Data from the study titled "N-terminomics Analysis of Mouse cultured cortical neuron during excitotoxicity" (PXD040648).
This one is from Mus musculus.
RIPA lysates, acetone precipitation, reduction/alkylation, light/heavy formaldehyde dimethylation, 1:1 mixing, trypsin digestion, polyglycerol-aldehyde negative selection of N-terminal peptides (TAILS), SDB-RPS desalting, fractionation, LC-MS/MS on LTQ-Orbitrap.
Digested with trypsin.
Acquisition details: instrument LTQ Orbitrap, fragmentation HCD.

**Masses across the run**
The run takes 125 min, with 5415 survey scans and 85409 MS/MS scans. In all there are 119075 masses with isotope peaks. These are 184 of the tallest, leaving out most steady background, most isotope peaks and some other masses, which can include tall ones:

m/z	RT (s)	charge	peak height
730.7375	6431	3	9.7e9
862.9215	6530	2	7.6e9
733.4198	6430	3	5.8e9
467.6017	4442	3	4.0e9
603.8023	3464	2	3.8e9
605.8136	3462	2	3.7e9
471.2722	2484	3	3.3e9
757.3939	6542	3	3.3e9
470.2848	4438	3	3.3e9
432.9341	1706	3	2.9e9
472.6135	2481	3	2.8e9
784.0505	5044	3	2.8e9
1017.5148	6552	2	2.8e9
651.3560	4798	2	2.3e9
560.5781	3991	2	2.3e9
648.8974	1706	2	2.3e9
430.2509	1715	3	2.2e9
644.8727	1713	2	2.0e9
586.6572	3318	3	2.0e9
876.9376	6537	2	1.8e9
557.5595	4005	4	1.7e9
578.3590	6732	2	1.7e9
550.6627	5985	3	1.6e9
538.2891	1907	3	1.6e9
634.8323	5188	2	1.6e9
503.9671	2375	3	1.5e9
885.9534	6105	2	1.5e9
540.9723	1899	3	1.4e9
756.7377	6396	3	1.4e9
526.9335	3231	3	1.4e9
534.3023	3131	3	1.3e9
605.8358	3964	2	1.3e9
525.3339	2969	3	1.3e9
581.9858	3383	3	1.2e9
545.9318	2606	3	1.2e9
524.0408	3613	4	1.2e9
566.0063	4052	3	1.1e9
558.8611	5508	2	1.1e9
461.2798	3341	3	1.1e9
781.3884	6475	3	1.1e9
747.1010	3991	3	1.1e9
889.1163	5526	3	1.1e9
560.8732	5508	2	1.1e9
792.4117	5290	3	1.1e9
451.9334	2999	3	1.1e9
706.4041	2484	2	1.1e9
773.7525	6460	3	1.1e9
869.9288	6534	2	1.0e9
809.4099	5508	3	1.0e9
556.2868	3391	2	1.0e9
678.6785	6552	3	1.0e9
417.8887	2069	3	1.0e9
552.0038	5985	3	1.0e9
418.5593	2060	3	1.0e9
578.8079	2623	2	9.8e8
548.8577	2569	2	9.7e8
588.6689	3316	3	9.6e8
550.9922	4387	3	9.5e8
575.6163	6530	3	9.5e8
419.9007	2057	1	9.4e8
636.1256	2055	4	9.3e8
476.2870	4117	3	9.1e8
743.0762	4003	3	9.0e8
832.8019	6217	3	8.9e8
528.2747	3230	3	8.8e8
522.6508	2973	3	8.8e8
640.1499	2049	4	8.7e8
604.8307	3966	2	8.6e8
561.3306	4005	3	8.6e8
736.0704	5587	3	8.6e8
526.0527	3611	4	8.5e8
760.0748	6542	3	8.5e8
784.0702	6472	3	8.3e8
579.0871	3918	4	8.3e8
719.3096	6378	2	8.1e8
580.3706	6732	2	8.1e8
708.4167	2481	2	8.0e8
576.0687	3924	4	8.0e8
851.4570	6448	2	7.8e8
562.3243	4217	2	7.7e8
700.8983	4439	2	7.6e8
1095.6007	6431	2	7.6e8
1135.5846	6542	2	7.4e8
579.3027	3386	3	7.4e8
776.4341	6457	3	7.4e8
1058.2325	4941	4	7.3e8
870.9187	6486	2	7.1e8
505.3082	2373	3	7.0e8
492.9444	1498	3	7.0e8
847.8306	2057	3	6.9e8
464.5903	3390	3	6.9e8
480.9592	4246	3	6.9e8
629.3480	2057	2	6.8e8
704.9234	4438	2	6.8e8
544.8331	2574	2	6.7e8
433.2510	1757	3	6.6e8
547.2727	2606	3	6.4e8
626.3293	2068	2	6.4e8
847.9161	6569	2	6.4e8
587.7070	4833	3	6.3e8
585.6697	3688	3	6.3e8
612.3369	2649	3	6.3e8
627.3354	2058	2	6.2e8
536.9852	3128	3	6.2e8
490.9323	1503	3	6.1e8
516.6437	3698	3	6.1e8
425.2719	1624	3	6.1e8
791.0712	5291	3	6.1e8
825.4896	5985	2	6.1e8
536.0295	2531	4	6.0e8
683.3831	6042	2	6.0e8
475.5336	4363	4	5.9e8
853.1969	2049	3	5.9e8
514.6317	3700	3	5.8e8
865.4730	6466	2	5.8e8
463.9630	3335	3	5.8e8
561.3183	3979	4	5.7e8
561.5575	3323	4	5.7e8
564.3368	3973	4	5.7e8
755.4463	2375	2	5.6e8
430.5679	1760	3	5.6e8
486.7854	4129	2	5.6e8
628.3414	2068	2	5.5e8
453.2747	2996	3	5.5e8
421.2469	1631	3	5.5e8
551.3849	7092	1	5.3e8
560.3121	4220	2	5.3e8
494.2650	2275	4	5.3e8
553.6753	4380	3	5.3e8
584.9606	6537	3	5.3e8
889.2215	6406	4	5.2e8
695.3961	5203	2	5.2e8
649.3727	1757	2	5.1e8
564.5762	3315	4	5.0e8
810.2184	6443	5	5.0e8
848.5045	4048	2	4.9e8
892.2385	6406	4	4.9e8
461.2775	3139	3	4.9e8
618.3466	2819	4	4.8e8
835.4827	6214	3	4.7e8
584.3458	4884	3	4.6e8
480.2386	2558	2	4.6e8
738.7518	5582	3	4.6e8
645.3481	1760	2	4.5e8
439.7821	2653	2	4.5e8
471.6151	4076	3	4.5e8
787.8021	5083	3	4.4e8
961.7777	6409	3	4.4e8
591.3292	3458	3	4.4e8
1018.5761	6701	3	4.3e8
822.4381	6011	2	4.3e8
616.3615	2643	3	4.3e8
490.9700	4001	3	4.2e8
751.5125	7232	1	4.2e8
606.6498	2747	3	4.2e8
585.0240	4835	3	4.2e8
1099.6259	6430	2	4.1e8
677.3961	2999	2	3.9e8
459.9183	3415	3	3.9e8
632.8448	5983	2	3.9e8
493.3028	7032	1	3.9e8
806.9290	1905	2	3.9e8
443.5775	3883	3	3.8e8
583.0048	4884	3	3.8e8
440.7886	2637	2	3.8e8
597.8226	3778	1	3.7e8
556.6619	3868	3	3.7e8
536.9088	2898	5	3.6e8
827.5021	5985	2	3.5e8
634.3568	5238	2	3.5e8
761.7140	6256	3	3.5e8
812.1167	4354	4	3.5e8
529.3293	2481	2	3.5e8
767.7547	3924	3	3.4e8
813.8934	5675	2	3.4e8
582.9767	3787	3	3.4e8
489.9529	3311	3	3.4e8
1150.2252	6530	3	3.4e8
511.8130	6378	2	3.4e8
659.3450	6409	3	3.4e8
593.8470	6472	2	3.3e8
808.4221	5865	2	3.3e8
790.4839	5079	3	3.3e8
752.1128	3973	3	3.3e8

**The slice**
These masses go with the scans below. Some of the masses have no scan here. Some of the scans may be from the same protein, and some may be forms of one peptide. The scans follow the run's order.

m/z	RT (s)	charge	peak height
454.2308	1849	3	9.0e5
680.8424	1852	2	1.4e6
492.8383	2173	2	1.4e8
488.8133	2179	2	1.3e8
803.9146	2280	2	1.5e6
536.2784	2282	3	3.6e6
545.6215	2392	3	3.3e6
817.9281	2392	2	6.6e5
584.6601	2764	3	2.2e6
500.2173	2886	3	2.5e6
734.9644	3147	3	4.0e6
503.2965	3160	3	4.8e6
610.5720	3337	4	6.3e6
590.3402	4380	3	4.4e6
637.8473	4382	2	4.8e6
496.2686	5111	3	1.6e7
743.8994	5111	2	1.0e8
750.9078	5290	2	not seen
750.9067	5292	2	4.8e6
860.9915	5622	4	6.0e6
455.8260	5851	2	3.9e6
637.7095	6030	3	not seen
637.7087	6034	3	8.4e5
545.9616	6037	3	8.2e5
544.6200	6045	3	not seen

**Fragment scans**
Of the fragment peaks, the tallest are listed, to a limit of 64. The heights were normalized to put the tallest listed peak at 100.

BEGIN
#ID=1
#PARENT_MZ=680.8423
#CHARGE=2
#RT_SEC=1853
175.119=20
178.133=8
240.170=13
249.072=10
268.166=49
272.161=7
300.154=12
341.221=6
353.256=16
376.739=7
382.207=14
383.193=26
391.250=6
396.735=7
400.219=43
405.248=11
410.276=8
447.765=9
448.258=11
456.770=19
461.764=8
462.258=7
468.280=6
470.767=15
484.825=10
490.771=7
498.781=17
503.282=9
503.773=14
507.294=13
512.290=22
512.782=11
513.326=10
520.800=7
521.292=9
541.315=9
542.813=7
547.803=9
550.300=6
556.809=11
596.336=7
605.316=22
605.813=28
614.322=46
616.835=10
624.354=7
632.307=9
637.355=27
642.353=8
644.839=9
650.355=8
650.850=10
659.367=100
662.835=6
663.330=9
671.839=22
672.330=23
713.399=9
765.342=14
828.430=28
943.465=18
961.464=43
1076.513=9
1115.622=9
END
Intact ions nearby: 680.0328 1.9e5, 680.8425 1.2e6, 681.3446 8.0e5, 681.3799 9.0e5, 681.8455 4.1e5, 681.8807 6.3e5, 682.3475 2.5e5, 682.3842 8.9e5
Assigned peaks: 249.072 y2 | 268.166 b2-17 | 272.161 K[Dimethyl]D internal | 353.256 PVK[Dimethyl] internal | 376.739 b6^2 | 382.207 b3-18 | 383.193 b3-17 | 396.735 b7-17^2 | 400.219 b3 | 405.248 b7^2 | 410.276 PVK[Dimethyl]G internal | 461.764 b8-18^2 | 462.258 b8-17^2 | 468.280 K[Dimethyl]DPV internal | 470.767 b8^2 | 512.290 b9-18^2 | 512.782 b9-17^2 | 521.292 b9^2 | 541.315 PVK[Dimethyl]GM internal | 547.803 b10-18^2 | 556.809 b10^2 | 596.336 b5 | 605.316 b11-18^2 | 605.813 b11-17^2 | 614.322 b11^2 | 671.839 precursor-18^2 | 672.330 precursor-17^2 | 765.342 y7 | 961.464 y9
Match: QK[Dimethyl]DPVK[Dimethyl]GMTADD
Confidence: 0.90
Source protein: Phosphatidylinositol transfer protein alpha isoform (Pitpna, P53810)

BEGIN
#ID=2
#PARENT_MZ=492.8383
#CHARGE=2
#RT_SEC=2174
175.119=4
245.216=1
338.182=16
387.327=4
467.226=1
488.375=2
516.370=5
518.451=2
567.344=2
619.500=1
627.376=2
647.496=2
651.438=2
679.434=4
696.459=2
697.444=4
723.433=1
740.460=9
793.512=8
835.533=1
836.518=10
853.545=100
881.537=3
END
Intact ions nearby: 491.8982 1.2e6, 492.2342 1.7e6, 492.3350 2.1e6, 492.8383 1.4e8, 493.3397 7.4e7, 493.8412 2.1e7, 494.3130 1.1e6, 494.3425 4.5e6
Assigned peaks: 175.119 y1 | 245.216 b2 | 338.182 y2 | 387.327 LLK[Dimethyl:2H(4)] internal | 467.226 y3 | 516.370 LLK[Dimethyl:2H(4)]E internal | 518.451 b4 | 619.500 a5 | 627.376 y4 | 647.496 b5 | 723.433 y5-17 | 740.460 y5 | 835.533 y6-18 | 836.518 y6-17 | 853.545 y6
Match: [Dimethyl:2H(4)]-VLLK[Dimethyl:2H(4)]EYR
Confidence: 0.85
Alternative assignments: [Dimethyl:2H(4)]-VLIK[Dimethyl:2H(4)]EYR 0.05
The sequence fits with Ile and with Leu.
Source protein: Phosphatidylinositol transfer protein alpha isoform (Pitpna, P53810)

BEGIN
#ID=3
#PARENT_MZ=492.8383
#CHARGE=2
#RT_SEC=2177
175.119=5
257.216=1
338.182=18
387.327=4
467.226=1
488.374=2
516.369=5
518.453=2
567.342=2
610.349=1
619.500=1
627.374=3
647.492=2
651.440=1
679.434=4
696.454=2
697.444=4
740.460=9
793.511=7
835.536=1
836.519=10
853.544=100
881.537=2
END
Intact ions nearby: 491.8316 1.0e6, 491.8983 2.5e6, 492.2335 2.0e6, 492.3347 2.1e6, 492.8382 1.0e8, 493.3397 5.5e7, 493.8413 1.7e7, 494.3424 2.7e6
The same precursor as scan 2 and at about the same time. Shared peaks include that scan's b4, b5, y1, y2, y3, y4, y5 and y6.
Assigned peaks: 175.119 y1 | 338.182 y2 | 387.327 LLK[Dimethyl:2H(4)] internal | 467.226 y3 | 516.369 LLK[Dimethyl:2H(4)]E internal | 518.453 b4 | 610.349 y4-17 | 619.500 a5 | 627.374 y4 | 647.492 b5 | 740.460 y5 | 835.536 y6-18 | 836.519 y6-17 | 853.544 y6
Match: [Dimethyl:2H(4)]-VLLK[Dimethyl:2H(4)]EYR
Confidence: 0.85
Alternative assignments: [Dimethyl:2H(4)]-VLIK[Dimethyl:2H(4)]EYR 0.05
The sequence fits with Ile and with Leu.
Source protein: Phosphatidylinositol transfer protein alpha isoform (Pitpna, P53810)

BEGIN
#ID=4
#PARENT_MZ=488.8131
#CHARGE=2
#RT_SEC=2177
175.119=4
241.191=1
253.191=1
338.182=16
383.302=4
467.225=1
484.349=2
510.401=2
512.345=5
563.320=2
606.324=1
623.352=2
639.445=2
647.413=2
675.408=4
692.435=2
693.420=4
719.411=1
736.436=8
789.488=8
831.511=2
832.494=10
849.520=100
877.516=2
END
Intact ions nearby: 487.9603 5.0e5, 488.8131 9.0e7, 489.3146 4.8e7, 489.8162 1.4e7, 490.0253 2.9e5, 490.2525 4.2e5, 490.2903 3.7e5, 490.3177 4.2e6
Against scan 2, the neutral mass is about 8.05 Da lighter. Shared peaks include that scan's y1, y2 and y3. Moved by the same mass: that scan's b4 to 510.401, b5 to 639.445.
Assigned peaks: 175.119 y1 | 241.191 b2 | 338.182 y2 | 383.302 LLK[Dimethyl] internal | 467.225 y3 | 510.401 b4 | 512.345 LLK[Dimethyl]E internal | 606.324 y4-17 | 623.352 y4 | 639.445 b5 | 719.411 y5-17 | 736.436 y5 | 831.511 y6-18 | 832.494 y6-17 | 849.520 y6
Match: [Dimethyl]-VLLK[Dimethyl]EYR
Confidence: 0.85
Alternative assignments: [Dimethyl]-VLIK[Dimethyl]EYR 0.05
The sequence fits with Ile and with Leu.
Source protein: Phosphatidylinositol transfer protein alpha isoform (Pitpna, P53810)

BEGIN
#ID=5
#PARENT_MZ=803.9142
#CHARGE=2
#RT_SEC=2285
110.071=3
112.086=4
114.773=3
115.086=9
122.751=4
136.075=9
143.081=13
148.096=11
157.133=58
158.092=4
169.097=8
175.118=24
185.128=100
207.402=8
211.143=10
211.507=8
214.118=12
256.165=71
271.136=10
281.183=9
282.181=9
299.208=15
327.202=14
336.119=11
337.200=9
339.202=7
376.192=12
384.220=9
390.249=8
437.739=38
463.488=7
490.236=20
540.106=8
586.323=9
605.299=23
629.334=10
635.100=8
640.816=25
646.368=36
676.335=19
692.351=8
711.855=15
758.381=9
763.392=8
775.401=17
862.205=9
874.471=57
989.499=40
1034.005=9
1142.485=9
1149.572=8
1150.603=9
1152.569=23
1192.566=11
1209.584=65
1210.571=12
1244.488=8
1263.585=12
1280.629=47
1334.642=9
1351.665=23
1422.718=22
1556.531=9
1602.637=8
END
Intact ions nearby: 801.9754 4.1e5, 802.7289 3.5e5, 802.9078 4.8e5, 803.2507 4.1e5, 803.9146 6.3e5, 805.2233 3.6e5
Assigned peaks: 112.086 imm R-17 | 115.086 AA-28 internal | 136.075 imm Y | 143.081 AA internal | 157.133 a2 | 158.092 y1-17 | 175.118 y1 | 185.128 b2 | 214.118 AAA internal | 256.165 b3 | 299.208 a4 | 327.202 b4 | 336.119 GYD internal | 376.192 y3 | 437.739 y7^2 | 490.236 y4 | 605.299 y10^2 | 629.334 y5-17 | 640.816 y11^2 | 646.368 y5 | 676.335 y12^2 | 711.855 y13^2 | 758.381 y6-17 | 775.401 y6 | 874.471 y7 | 989.499 y8 | 1152.569 y9 | 1192.566 y10-17 | 1209.584 y10 | 1263.585 y11-17 | 1280.629 y11 | 1334.642 y12-17 | 1351.665 y12 | 1422.718 y13
Match: ALAAAGYDVEK[Dimethyl]NNSR
Confidence: 0.90
Source protein: Histone H1.3 (H1-3, P43277) (or a close relative)

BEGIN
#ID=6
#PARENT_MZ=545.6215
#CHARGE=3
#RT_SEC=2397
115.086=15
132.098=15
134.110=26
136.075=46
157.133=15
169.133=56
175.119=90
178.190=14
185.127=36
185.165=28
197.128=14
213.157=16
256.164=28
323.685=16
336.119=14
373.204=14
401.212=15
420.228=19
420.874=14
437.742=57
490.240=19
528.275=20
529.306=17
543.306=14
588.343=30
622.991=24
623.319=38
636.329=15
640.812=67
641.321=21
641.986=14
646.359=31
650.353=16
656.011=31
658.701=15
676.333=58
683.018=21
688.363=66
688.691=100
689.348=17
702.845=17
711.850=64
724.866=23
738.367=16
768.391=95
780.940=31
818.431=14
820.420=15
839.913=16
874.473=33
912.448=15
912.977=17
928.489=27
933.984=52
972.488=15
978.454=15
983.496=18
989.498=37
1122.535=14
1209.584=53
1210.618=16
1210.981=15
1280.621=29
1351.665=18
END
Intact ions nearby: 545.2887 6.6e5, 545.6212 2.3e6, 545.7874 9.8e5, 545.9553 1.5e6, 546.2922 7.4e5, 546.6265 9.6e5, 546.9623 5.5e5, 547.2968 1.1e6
Relative to scan 5, the neutral mass is about 28.03 Da heavier. Shared peaks include that scan's y7, y7^2, y10, y11, y11^2, y12, y12^2 and y13^2. Shifted by that mass: scan 5's b2 to 213.157.
Assigned peaks: 136.075 imm Y | 157.133 LA-28 internal | 175.119 y1 | 185.127 LA internal | 185.165 a2 | 213.157 b2 | 256.164 LAA internal | 323.685 y5^2 | 336.119 GYD internal | 437.742 y7^2 | 490.240 y4 | 640.812 y11^2 | 646.359 b7 | 676.333 y12^2 | 702.845 y13-18^2 | 711.850 y13^2 | 768.391 y14^2 | 874.473 y7 | 972.488 y8-17 | 989.498 b10 | 1209.584 y10 | 1280.621 y11 | 1351.665 y12
Match: [Dimethyl]-ALAAAGYDVEK[Dimethyl]NNSR
Confidence: 0.90
Source protein: Histone H1.3 (H1-3, P43277) (or a close relative)

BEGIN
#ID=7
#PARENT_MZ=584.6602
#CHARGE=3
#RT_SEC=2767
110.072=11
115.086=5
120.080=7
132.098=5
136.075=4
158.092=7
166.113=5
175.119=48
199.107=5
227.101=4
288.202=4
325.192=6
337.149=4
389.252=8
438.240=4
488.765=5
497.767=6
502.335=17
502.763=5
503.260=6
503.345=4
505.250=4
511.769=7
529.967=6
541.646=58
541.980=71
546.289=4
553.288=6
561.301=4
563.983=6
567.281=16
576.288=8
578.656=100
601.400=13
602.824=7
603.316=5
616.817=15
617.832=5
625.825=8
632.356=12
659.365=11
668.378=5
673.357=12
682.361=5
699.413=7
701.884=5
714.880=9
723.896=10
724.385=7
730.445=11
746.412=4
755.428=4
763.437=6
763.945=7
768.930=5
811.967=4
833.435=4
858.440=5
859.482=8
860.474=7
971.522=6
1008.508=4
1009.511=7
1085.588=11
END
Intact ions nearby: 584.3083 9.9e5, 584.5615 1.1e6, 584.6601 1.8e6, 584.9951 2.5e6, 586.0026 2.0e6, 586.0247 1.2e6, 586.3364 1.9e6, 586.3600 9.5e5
Assigned peaks: 158.092 y1-17 | 175.119 y1 | 199.107 a2 | 227.101 b2 | 288.202 y2 | 325.192 b5-18^2 | 337.149 b3-18 | 389.252 y3 | 438.240 b7-18^2 | 502.335 y4 | 502.763 b8-18^2 | 503.260 b8-17^2 | 511.769 b8^2 | 541.646 y13^3 | 541.980 y13^3 M+1 | 567.281 b9-18^2 | 576.288 b9^2 | 578.656 precursor-18^3 | 601.400 y5 | 616.817 b10-18^2 | 625.825 b10^2 | 673.357 b11-18^2 | 682.361 b11^2 | 699.413 y11^2 | 723.896 b12-18^2 | 724.385 b12-17^2 | 730.445 y6 | 763.437 y12^2 | 763.945 y12^2 M+1 | 811.967 y13^2 | 859.482 y7 | 971.522 y8-17 | 1085.588 y9
Match: EPQK[Dimethyl]RPEEEVLTLR
Confidence: 0.85
Source protein: Eukaryotic translation initiation factor 5B (Eif5b, Q05D44)

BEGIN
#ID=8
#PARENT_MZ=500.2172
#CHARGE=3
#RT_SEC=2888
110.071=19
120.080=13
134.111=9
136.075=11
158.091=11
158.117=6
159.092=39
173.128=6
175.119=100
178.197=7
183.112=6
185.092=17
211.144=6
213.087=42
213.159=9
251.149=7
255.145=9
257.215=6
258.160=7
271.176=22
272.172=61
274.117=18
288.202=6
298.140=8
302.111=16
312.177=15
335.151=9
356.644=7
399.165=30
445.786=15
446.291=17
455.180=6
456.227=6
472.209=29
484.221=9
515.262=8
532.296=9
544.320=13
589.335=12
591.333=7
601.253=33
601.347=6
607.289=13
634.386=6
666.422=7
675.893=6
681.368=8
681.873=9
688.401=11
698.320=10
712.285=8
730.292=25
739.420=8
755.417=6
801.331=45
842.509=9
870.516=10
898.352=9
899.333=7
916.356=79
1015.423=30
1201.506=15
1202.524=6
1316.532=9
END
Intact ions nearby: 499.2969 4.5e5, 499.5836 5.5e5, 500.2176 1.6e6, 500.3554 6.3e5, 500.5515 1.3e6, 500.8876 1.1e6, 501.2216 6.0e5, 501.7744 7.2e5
Assigned peaks: nothing assigned
Match: no confident match

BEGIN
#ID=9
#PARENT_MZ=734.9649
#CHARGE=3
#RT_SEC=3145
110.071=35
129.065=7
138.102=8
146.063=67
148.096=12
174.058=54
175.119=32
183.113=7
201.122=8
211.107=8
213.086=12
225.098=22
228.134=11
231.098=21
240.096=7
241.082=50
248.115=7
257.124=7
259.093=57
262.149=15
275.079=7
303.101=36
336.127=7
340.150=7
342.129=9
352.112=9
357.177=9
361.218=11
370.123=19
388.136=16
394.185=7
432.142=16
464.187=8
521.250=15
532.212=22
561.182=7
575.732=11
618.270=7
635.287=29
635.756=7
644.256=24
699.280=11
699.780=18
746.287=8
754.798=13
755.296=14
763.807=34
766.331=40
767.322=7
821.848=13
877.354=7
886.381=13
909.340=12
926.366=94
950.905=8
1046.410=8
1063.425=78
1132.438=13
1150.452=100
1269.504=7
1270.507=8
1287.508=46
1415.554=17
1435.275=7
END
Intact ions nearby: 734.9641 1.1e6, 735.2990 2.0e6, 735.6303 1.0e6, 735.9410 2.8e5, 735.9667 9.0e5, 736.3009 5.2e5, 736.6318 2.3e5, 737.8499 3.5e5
Assigned peaks: 110.071 imm H | 146.063 a1 | 174.058 b1 | 175.119 y1 | 225.098 HS internal | 228.134 VQ internal | 231.098 EE-28 internal | 241.082 EE-18 internal | 257.124 QQ internal | 259.093 EE internal | 262.149 y2 | 275.079 NC[Carbamidomethyl] internal | 303.101 b2 | 357.177 EVQ internal | 361.218 y3 | 370.123 EEE-18 internal | 388.136 EEE internal | 394.185 QQH internal | 432.142 b3 | 521.250 y4 | 532.212 y8^2 | 561.182 b4 | 575.732 y9^2 | 618.270 y5-17 | 635.287 y5 | 635.756 y10-17^2 | 644.256 y10^2 | 699.280 y11-18^2 | 699.780 y11-17^2 | 763.807 y12-17^2 | 766.331 y6 | 821.848 y13^2 | 877.354 y14-18^2 | 886.381 y14^2 | 909.340 y7-17 | 926.366 y7 | 950.905 y15^2 | 1046.410 y8-17 | 1063.425 y8 | 1132.438 y9-18 | 1150.452 y9 | 1269.504 y10-18 | 1270.507 y10-17 | 1287.508 y10 | 1415.554 y11
Match: [Acetyl]-MEEEVQQHSHC[Carbamidomethyl]MNC[Carbamidomethyl]VSR
Confidence: 0.99
Source protein: F-box only protein 30 (Fbxo30, Q8BJL1)

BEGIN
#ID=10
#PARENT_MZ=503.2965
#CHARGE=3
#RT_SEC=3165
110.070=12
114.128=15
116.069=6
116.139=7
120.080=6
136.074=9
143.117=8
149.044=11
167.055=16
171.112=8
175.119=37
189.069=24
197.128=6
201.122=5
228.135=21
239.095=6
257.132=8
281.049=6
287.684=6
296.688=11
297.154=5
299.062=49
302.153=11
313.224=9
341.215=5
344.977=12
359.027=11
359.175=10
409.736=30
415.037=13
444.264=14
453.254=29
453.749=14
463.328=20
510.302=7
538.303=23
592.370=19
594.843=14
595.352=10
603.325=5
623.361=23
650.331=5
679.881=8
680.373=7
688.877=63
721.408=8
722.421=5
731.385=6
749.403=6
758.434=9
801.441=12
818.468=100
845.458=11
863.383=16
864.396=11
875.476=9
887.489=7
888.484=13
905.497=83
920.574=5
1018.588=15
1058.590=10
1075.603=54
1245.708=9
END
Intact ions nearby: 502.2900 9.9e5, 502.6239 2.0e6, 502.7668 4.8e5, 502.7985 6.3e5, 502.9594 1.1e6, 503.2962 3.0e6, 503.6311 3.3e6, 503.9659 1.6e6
Assigned peaks: 143.117 GL-28 internal | 171.112 GL internal | 175.119 y1 | 189.069 MG internal | 201.122 LS internal | 228.135 GLG internal | 287.684 y4-18^2 | 296.688 y4^2 | 302.153 MGL internal | 359.175 MGLG internal | 409.736 y6^2 | 453.254 y7^2 | 463.328 y3 | 538.303 y9^2 | 592.370 y4 | 594.843 y10^2 | 623.361 y11^2 | 679.881 y12-18^2 | 680.373 y12-17^2 | 688.877 y12^2 | 721.408 y5 | 801.441 y6-17 | 818.468 y6 | 887.489 y7-18 | 888.484 y7-17 | 905.497 y7 | 1018.588 y8 | 1058.590 y9-17 | 1075.603 y9 | 1245.708 y11
Match: [Dimethyl:2H(4)]-VMGLGLSPEEK[Dimethyl:2H(4)]QR
Confidence: 0.90
Source protein: Apoptosis-inducing factor 1, mitochondrial (Aifm1, Q9Z0X1)

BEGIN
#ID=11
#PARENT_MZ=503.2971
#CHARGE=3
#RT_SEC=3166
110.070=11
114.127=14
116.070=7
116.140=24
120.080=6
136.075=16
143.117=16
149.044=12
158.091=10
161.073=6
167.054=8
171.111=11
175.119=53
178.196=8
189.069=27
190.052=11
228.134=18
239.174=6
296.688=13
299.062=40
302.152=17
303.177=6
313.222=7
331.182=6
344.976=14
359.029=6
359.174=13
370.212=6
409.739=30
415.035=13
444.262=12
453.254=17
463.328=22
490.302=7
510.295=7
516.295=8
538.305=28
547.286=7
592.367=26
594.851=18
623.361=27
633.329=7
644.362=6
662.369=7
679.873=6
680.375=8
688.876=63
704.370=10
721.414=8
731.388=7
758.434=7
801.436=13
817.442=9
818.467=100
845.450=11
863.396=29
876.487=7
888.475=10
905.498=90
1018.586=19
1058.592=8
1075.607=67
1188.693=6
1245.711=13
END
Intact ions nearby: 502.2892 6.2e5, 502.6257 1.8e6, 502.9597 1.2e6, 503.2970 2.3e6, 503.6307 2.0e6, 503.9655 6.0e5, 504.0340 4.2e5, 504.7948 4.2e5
The same precursor as scan 10 and at about the same time. Shared peaks include that scan's y7^2, y8, y9, y9^2, y10^2, y11, y11^2 and y12^2.
Assigned peaks: 143.117 GL-28 internal | 158.091 y1-17 | 161.073 MG-28 internal | 171.111 GL internal | 175.119 y1 | 189.069 MG internal | 228.134 GLG internal | 296.688 y4^2 | 302.152 MGL internal | 303.177 y2 | 359.174 MGLG internal | 409.739 y6^2 | 453.254 y7^2 | 463.328 y3 | 490.302 b5 | 516.295 PEEK[Dimethyl:2H(4)] internal | 538.305 y9^2 | 592.367 y4 | 594.851 y10^2 | 623.361 y11^2 | 679.873 y12-18^2 | 680.375 y12-17^2 | 688.876 y12^2 | 721.414 y5 | 801.436 y6-17 | 818.467 y6 | 888.475 y7-17 | 905.498 y7 | 1018.586 y8 | 1058.592 y9-17 | 1075.607 y9 | 1188.693 y10 | 1245.711 y11
Match: [Dimethyl:2H(4)]-VMGLGLSPEEK[Dimethyl:2H(4)]QR
Confidence: 0.90
Source protein: Apoptosis-inducing factor 1, mitochondrial (Aifm1, Q9Z0X1)

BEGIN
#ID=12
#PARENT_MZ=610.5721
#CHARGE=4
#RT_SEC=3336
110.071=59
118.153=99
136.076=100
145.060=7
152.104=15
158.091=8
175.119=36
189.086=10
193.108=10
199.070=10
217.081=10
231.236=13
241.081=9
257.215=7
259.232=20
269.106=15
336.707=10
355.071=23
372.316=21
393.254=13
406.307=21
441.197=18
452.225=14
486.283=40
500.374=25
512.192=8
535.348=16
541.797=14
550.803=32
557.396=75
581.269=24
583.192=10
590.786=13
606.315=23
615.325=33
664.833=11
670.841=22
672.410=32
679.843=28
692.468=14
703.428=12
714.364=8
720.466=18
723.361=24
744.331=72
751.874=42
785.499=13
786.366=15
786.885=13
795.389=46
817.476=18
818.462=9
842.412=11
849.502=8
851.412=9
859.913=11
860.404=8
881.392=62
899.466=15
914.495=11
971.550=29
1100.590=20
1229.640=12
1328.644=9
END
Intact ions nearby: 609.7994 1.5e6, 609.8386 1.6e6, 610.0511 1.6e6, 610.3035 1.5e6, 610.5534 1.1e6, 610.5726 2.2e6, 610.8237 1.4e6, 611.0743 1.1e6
Assigned peaks: 110.071 imm H | 486.283 y8^2 | 541.797 b9^2 | 550.803 y9^2 | 606.315 precursor-17^4 | 615.325 y10^2 | 670.841 y11-17^2 | 714.364 y12-17^2 | 786.885 y13^2 | 842.412 y14-17^2 | 849.502 b7-18 | 971.550 y8 | 1100.590 y9 | 1229.640 y10
Match: LLDQLRQQSQEESLK[Dimethyl]AHMEK
Confidence: 0.20
Alternative assignments: LLDQLRQQSQEESLKAHMEK[Dimethyl] 0.10
The doubt is over which residue is modified.
Source protein: Coiled-coil domain containing 180 (Ccdc180, J3QNE4), if the peptide is right

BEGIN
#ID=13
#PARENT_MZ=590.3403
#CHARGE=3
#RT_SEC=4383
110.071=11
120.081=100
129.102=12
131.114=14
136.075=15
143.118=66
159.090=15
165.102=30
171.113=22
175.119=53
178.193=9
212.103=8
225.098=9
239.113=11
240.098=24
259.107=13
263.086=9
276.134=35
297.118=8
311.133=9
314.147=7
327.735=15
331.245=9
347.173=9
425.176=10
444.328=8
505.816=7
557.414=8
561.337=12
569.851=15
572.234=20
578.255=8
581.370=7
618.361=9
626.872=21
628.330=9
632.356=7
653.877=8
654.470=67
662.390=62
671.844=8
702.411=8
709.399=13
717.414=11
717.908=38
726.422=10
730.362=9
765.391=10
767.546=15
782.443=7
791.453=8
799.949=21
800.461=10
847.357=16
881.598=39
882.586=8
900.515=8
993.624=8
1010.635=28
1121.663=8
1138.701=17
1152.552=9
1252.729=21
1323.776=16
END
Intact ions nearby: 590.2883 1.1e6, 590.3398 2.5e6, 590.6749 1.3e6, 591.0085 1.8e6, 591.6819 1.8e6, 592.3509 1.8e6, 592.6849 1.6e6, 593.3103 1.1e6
Assigned peaks: 120.081 imm F | 143.118 a2 | 171.113 b2 | 175.119 y1 | 276.134 FQ internal | 314.147 QAN internal | 327.735 y5^2 | 331.245 y2 | 347.173 FQA internal | 444.328 y3 | 505.816 y8^2 | 557.414 y4 | 561.337 y9-17^2 | 569.851 y9^2 | 618.361 y10-17^2 | 626.872 y10^2 | 653.877 y11-17^2 | 654.470 y5 | 662.390 y11^2 | 717.414 y12-18^2 | 717.908 y12-17^2 | 726.422 y12^2 | 767.546 y6 | 791.453 y13-17^2 | 799.949 y13^2 | 881.598 y7 | 993.624 y8-17 | 1010.635 y8 | 1121.663 y9-17 | 1138.701 y9 | 1252.729 y10 | 1323.776 y11
Match: AVFQANQENLPILK[Dimethyl]R
Confidence: 0.90
Source protein: Sodium/potassium-transporting ATPase subunit alpha-1 (Atp1a1, Q8VDN2)

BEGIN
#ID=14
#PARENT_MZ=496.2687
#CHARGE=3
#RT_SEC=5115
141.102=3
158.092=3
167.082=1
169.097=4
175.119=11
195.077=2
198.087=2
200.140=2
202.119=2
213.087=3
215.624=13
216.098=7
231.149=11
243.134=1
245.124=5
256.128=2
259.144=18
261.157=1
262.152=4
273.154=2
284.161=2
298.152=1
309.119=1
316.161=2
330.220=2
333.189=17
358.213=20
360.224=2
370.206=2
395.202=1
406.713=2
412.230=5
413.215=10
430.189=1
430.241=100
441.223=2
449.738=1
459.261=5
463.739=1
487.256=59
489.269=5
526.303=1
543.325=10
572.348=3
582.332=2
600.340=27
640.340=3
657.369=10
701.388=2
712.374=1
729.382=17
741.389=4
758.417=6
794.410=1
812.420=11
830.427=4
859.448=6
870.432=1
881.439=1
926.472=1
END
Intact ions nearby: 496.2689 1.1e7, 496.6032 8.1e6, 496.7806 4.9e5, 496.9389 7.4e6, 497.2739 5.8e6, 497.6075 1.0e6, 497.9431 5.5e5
Assigned peaks: nothing assigned
Match: unassigned

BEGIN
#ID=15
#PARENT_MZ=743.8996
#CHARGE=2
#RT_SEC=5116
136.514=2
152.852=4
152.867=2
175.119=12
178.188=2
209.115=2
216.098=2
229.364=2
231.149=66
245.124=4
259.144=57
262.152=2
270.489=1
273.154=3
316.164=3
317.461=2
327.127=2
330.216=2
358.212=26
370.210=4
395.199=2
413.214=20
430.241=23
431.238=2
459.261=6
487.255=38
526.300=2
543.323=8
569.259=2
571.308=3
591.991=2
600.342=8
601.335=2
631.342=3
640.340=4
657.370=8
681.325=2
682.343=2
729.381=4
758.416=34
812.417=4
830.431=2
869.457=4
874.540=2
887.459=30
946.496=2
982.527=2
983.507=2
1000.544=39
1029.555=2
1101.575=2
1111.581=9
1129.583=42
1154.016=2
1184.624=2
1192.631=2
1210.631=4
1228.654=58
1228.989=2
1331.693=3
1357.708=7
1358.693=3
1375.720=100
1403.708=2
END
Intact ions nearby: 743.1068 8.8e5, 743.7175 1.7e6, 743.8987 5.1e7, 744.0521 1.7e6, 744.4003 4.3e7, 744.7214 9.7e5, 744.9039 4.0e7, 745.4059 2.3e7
Assigned peaks: nothing assigned
Match: unidentified

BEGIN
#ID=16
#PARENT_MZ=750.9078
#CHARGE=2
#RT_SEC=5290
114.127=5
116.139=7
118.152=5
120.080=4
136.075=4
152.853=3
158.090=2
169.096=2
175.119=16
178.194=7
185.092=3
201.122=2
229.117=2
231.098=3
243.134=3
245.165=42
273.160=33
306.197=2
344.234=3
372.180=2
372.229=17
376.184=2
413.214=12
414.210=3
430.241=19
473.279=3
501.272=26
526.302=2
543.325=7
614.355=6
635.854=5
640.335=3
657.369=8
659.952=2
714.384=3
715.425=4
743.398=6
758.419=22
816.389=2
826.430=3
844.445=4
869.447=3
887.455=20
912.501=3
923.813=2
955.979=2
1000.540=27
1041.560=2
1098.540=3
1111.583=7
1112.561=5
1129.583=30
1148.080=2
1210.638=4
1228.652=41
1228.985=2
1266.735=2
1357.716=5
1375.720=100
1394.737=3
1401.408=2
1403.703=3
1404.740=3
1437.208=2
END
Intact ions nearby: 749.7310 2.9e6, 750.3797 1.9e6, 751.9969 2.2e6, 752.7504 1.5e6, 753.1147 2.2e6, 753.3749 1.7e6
Assigned peaks: 120.080 imm F | 158.090 y1-17 | 169.096 PA internal | 175.119 y1 | 201.122 VE-28 internal | 229.117 VE internal | 231.098 ET internal | 243.134 EL internal | 245.165 a2 | 273.160 b2 | 344.234 a3 | 372.229 b3 | 376.184 FVE internal | 413.214 y4-17 | 430.241 y4 | 473.279 a4 | 501.272 b4 | 526.302 y5-17 | 543.325 y5 | 614.355 b5 | 657.369 y6 | 743.398 b6 | 758.419 y7 | 826.430 b7-18 | 844.445 b7 | 869.447 y8-18 | 887.455 y8 | 1000.540 y9 | 1111.583 y10-18 | 1112.561 y10-17 | 1129.583 y10 | 1210.638 y11-18 | 1228.652 y11 | 1357.716 y12-18 | 1375.720 y12
Match: [Dimethyl]-PFVELETNLPASR
Confidence: 0.90
Source protein: D-dopachrome decarboxylase (Ddt, O35215)

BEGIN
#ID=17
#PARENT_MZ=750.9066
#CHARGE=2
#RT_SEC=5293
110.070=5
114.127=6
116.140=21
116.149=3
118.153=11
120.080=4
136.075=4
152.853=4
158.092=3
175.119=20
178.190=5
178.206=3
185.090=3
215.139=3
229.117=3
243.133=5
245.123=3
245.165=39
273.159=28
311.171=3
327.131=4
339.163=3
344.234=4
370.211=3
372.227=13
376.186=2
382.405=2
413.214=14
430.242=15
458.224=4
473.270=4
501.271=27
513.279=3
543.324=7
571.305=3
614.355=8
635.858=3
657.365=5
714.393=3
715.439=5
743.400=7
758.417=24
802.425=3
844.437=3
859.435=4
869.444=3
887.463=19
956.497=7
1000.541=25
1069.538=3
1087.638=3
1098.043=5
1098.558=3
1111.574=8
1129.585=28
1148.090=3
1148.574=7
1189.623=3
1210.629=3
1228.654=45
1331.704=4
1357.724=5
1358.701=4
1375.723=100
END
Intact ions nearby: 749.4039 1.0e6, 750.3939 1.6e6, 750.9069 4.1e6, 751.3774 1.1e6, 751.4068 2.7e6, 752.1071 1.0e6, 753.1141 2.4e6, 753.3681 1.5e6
Same precursor as scan 16 and at about the same time. Recurring here: scan 16's y5, y6, y7, y8, y9, y10, y11 and y12.
Assigned peaks: 120.080 imm F | 158.092 y1-17 | 175.119 y1 | 215.139 EL-28 internal | 229.117 VE internal | 243.133 EL internal | 245.123 y2-17 | 245.165 a2 | 273.159 b2 | 344.234 a3 | 372.227 b3 | 376.186 FVE internal | 413.214 y4-17 | 430.242 y4 | 458.224 LETN internal | 501.271 b4 | 543.324 y5 | 614.355 b5 | 657.365 y6 | 743.400 b6 | 758.417 y7 | 844.437 b7 | 869.444 y8-18 | 887.463 y8 | 1000.541 y9 | 1111.574 y10-18 | 1129.585 y10 | 1228.654 y11 | 1357.724 y12-18 | 1358.701 y12-17 | 1375.723 y12
Match: [Dimethyl]-PFVELETNLPASR
Confidence: 0.90
Source protein: D-dopachrome decarboxylase (Ddt, O35215)

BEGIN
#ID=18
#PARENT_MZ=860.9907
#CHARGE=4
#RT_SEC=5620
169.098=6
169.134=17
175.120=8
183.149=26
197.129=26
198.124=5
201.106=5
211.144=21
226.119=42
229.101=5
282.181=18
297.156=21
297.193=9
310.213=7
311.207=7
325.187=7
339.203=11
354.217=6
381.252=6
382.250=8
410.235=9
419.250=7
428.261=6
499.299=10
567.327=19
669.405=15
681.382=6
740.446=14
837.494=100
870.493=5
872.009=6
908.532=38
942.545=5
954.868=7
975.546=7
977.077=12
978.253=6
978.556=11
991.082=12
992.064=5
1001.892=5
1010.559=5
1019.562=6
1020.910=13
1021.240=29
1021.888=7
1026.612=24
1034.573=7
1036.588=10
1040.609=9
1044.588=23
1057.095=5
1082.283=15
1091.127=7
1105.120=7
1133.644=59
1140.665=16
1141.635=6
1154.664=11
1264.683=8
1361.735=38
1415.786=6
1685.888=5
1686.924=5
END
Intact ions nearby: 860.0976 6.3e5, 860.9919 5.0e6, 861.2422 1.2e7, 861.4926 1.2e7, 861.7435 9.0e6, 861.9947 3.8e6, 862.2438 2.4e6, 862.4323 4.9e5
Assigned peaks: 169.098 PA internal | 169.134 a2 | 175.120 y1 | 183.149 PL-28 internal | 197.129 b2 | 198.124 PQ-28 internal | 201.106 PM-28 internal | 211.144 PL internal | 226.119 PQ internal | 229.101 PM internal | 282.181 PLA internal | 297.156 PQA internal | 310.213 b3 | 325.187 GPGI internal | 339.203 PLAG internal | 354.217 y3-17 | 381.252 b4 | 419.250 y9^2 | 428.261 y4 | 499.299 y5 | 567.327 y12^2 | 669.405 y7 | 681.382 y14^2 | 740.446 y8 | 837.494 y9 | 908.532 y10 | 991.082 b23^2 | 1001.892 y33^3 | 1019.562 y11-17 | 1020.910 y34^3 | 1021.240 y34^3 M+1 | 1036.588 y11 | 1040.609 b24^2 | 1044.588 y35^3 | 1082.283 y36^3 | 1133.644 y12 | 1154.664 b26^2 | 1264.683 y13 | 1361.735 y14
Match: VPLAGAAGGPGIGR[Dimethyl]AAGR[Dimethyl]GIPAGVPMPQAPAGLAGPVR
Confidence: 0.30
Source protein: Small nuclear ribonucleoprotein-associated protein B (Snrpb, P27048), if the peptide is right

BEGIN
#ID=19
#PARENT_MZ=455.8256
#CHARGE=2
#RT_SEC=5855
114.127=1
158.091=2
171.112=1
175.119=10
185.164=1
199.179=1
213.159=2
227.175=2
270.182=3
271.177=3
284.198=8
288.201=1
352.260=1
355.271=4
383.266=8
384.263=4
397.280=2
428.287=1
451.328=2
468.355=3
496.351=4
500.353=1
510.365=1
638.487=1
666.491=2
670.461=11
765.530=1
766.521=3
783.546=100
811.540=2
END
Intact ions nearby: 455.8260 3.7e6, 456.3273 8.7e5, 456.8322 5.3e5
Assigned peaks: 158.091 y1-17 | 171.112 LG internal | 175.119 y1 | 185.164 LV-28 internal | 199.179 LL-28 internal | 213.159 LV internal | 227.175 LL internal | 270.182 GLV internal | 271.177 y2-17 | 284.198 LGL internal | 288.201 y2 | 383.266 LGLV internal | 384.263 y3-17 | 500.353 y4 | 510.365 b5 | 670.461 y6 | 766.521 y7-17 | 783.546 y7
Match: [Dimethyl]-VLGLVLLR
Confidence: 0.90
Source protein: Small nuclear ribonucleoprotein-associated protein B (Snrpb, P27048) (or a close relative)

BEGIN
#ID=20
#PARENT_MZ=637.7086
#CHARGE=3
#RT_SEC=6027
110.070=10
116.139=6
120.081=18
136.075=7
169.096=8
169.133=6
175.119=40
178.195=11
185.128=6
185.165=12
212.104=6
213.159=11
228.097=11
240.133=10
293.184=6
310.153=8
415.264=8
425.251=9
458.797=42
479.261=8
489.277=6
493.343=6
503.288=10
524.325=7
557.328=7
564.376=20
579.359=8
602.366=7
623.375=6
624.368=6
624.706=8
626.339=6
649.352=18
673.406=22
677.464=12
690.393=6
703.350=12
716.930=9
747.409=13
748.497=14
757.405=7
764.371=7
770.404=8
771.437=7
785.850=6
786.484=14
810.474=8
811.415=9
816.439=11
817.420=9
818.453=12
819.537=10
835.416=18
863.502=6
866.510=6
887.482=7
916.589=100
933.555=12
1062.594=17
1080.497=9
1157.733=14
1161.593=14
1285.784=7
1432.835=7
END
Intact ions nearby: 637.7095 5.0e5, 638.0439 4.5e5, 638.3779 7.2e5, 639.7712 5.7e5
Assigned peaks: 120.081 imm F | 169.096 PA internal | 175.119 y1 | 185.128 AI internal | 240.133 PAA internal | 293.184 b2 | 415.264 b3-64 | 458.797 y9^2 | 479.261 b3 | 493.343 y4 | 564.376 y5 | 579.359 y12^2 | 626.339 b4 | 677.464 y6 | 690.393 b5-64 | 716.930 y14^2 | 747.409 b6-64 | 748.497 y7 | 811.415 b6 | 818.453 b7-64 | 819.537 y8 | 866.510 y16^2 | 916.589 y9 | 1157.733 y12 | 1285.784 y13 | 1432.835 y14
Match: [Dimethyl:2H(4)]-M[Oxidation]LWFQGAIPAAIASAK[Dimethyl:2H(4)]R
Confidence: 0.90
Source protein: UBX domain-containing protein 4 (Ubxn4, Q8VCH8)

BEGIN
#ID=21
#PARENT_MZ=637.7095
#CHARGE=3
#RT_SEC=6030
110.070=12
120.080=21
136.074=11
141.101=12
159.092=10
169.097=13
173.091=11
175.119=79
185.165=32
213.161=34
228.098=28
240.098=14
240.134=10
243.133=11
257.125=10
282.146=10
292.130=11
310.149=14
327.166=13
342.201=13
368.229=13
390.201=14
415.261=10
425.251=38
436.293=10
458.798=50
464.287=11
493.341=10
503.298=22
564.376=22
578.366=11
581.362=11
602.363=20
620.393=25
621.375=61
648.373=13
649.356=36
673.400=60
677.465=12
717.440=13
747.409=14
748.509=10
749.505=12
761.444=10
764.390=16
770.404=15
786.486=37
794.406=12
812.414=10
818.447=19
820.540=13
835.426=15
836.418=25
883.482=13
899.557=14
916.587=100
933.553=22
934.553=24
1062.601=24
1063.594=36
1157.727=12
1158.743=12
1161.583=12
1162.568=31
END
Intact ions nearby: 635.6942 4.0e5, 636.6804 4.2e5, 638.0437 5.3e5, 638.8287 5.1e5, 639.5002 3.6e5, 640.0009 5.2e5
Assigned peaks: 120.080 imm F | 159.092 imm W | 175.119 y1 | 240.134 PAA internal | 257.125 QGA internal | 415.261 b3-64 | 458.798 y9^2 | 493.341 y4 | 564.376 y5 | 677.465 y6 | 747.409 b6-64 | 818.447 b7-64 | 899.557 y9-17 | 916.587 y9 | 1157.727 y12
Match: [Dimethyl:2H(4)]-M[Oxidation]LWFQGAIPAAIASAK[Dimethyl:2H(4)]R
Confidence: 0.40
Source protein: UBX domain-containing protein 4 (Ubxn4, Q8VCH8), if the peptide is right

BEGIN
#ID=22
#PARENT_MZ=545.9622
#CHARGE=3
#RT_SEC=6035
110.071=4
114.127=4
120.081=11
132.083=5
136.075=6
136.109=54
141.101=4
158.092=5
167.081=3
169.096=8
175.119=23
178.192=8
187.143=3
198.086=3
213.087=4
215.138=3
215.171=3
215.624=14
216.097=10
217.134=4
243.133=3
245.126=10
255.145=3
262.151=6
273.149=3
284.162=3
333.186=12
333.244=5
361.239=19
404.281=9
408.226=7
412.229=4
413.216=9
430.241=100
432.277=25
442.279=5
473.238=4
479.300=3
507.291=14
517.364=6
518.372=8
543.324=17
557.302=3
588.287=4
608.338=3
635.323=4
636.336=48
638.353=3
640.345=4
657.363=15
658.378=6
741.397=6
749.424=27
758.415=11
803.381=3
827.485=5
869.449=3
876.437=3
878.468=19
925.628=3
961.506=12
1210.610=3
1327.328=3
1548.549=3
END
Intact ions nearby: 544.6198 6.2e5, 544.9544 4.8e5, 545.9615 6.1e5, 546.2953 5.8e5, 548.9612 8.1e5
Compared with scan 16, this peptide measures about 135.06 Da heavier. Recurring here: that scan's y1, y4, y5, y6 and y7. Shifted by that mass: scan 16's b2 to 408.226 (b3 here), b3 to 507.291 (b4 here), b4 to 636.336 (b5 here), b5 to 749.424 (b6 here), b6 to 878.468 (b7 here).
Assigned peaks: 120.081 imm F | 136.109 a1 | 141.101 PA-28 internal | 158.092 y1-17 | 169.096 PA internal | 175.119 y1 | 198.086 TN-18 internal | 215.138 EL-28 internal | 215.624 y4^2 | 216.097 TN internal | 243.133 EL internal | 245.126 y2-17 | 262.151 y2 | 333.186 y3 | 408.226 b3 | 412.229 y4-18 | 413.216 y4-17 | 430.241 y4 | 473.238 PFVE internal | 479.300 a4 | 507.291 b4 | 543.324 y5 | 608.338 a5 | 636.336 b5 | 640.345 y6-17 | 657.363 y6 | 741.397 y7-17 | 749.424 b6 | 758.415 y7 | 869.449 y8-18 | 878.468 b7 | 961.506 b8-18
Match: [Dimethyl:2H(4)]-MPFVELETNLPASR
Confidence: 0.90
Source protein: D-dopachrome decarboxylase (Ddt, O35215)

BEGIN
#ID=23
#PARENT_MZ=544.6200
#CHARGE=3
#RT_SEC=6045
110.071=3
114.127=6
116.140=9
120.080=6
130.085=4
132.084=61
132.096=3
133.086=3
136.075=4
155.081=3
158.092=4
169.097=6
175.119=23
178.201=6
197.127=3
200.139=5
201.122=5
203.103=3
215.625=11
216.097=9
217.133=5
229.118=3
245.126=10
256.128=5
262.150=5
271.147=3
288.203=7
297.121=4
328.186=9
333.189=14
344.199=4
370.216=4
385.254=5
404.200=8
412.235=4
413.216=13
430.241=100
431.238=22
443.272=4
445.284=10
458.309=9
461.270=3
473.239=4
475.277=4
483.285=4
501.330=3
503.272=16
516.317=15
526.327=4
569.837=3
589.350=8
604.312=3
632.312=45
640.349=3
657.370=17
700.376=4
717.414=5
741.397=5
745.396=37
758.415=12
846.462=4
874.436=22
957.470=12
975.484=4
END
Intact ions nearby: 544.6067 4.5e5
Against scan 16, this peptide measures about 131.04 Da heavier. Shared peaks include that scan's y1, y4, y6 and y7. Moved by the same mass: scan 16's b2 to 404.200 (b3 here), b3 to 503.272 (b4 here), b4 to 632.312 (b5 here), b5 to 745.396 (b6 here), b6 to 874.436 (b7 here).
Assigned peaks: 120.080 imm F | 132.084 a1 | 133.086 a1 M+1 | 158.092 y1-17 | 169.097 PA internal | 175.119 y1 | 201.122 VE-28 internal | 215.625 y4^2 | 216.097 TN internal | 229.118 VE internal | 245.126 y2-17 | 256.128 PAS internal | 262.150 y2 | 333.189 y3 | 344.199 PFV internal | 404.200 b3 | 412.235 y4-18 | 413.216 y4-17 | 430.241 y4 | 473.239 PFVE internal | 475.277 a4 | 503.272 b4 | 632.312 b5 | 640.349 y6-17 | 657.370 y6 | 741.397 y7-17 | 745.396 b6 | 758.415 y7 | 874.436 b7 | 957.470 b8-18 | 975.484 b8
Match: [Dimethyl]-MPFVELETNLPASR
Confidence: 0.90
Source protein: D-dopachrome decarboxylase (Ddt, O35215)

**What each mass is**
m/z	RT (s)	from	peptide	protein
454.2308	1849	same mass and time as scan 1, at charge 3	QK[Dimethyl]DPVK[Dimethyl]GMTADD	Pitpna
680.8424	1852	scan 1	QK[Dimethyl]DPVK[Dimethyl]GMTADD	Pitpna
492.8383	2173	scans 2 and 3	[Dimethyl:2H(4)]-VLLK[Dimethyl:2H(4)]EYR	Pitpna
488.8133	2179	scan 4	[Dimethyl]-VLLK[Dimethyl]EYR	Pitpna
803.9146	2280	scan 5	ALAAAGYDVEK[Dimethyl]NNSR	H1-3 (or a close relative)
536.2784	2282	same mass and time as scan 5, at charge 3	ALAAAGYDVEK[Dimethyl]NNSR	H1-3 (or a close relative)
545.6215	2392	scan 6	[Dimethyl]-ALAAAGYDVEK[Dimethyl]NNSR	H1-3 (or a close relative)
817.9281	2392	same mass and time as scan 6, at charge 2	[Dimethyl]-ALAAAGYDVEK[Dimethyl]NNSR	H1-3 (or a close relative)
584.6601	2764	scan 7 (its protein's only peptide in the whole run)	EPQK[Dimethyl]RPEEEVLTLR	Eif5b (rests on one peptide)
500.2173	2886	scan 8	not assigned	-
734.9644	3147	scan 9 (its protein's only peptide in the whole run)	[Acetyl]-MEEEVQQHSHC[Carbamidomethyl]MNC[Carbamidomethyl]VSR	Fbxo30 (rests on one peptide)
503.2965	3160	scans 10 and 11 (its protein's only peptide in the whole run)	[Dimethyl:2H(4)]-VMGLGLSPEEK[Dimethyl:2H(4)]QR	Aifm1 (rests on one peptide)
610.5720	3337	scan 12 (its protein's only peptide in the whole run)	LLDQLRQQSQEESLK[Dimethyl]AHMEK (only a guess)	Ccdc180, if the peptide is right (rests on one peptide)
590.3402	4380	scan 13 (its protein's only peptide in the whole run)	AVFQANQENLPILK[Dimethyl]R	Atp1a1 (rests on one peptide)
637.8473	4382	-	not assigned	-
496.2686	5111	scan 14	not assigned	-
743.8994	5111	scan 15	not assigned	-
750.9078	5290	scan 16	[Dimethyl]-PFVELETNLPASR	Ddt
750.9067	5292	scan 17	[Dimethyl]-PFVELETNLPASR	Ddt
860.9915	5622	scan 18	VPLAGAAGGPGIGR[Dimethyl]AAGR[Dimethyl]GIPAGVPMPQAPAGLAGPVR (only a guess)	Snrpb, if the peptide is right
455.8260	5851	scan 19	[Dimethyl]-VLGLVLLR	Snrpb (or a close relative)
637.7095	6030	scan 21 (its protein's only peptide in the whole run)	[Dimethyl:2H(4)]-M[Oxidation]LWFQGAIPAAIASAK[Dimethyl:2H(4)]R (only a guess)	Ubxn4, if the peptide is right (rests on one peptide)
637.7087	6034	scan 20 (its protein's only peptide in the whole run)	[Dimethyl:2H(4)]-M[Oxidation]LWFQGAIPAAIASAK[Dimethyl:2H(4)]R	Ubxn4 (rests on one peptide)
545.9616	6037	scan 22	[Dimethyl:2H(4)]-MPFVELETNLPASR	Ddt
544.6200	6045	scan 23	[Dimethyl]-MPFVELETNLPASR	Ddt

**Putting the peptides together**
- Scans 1, 2, 3 and 4: 2 peptides of Phosphatidylinositol transfer protein alpha isoform (Pitpna, P53810). These scans cover residues 2-8 and 260-271 of its 271 residues.
- Scans 16, 17, 22 and 23: 2 peptides of D-dopachrome decarboxylase (Ddt, O35215). These scans cover residues 1-14 of its 118 residues.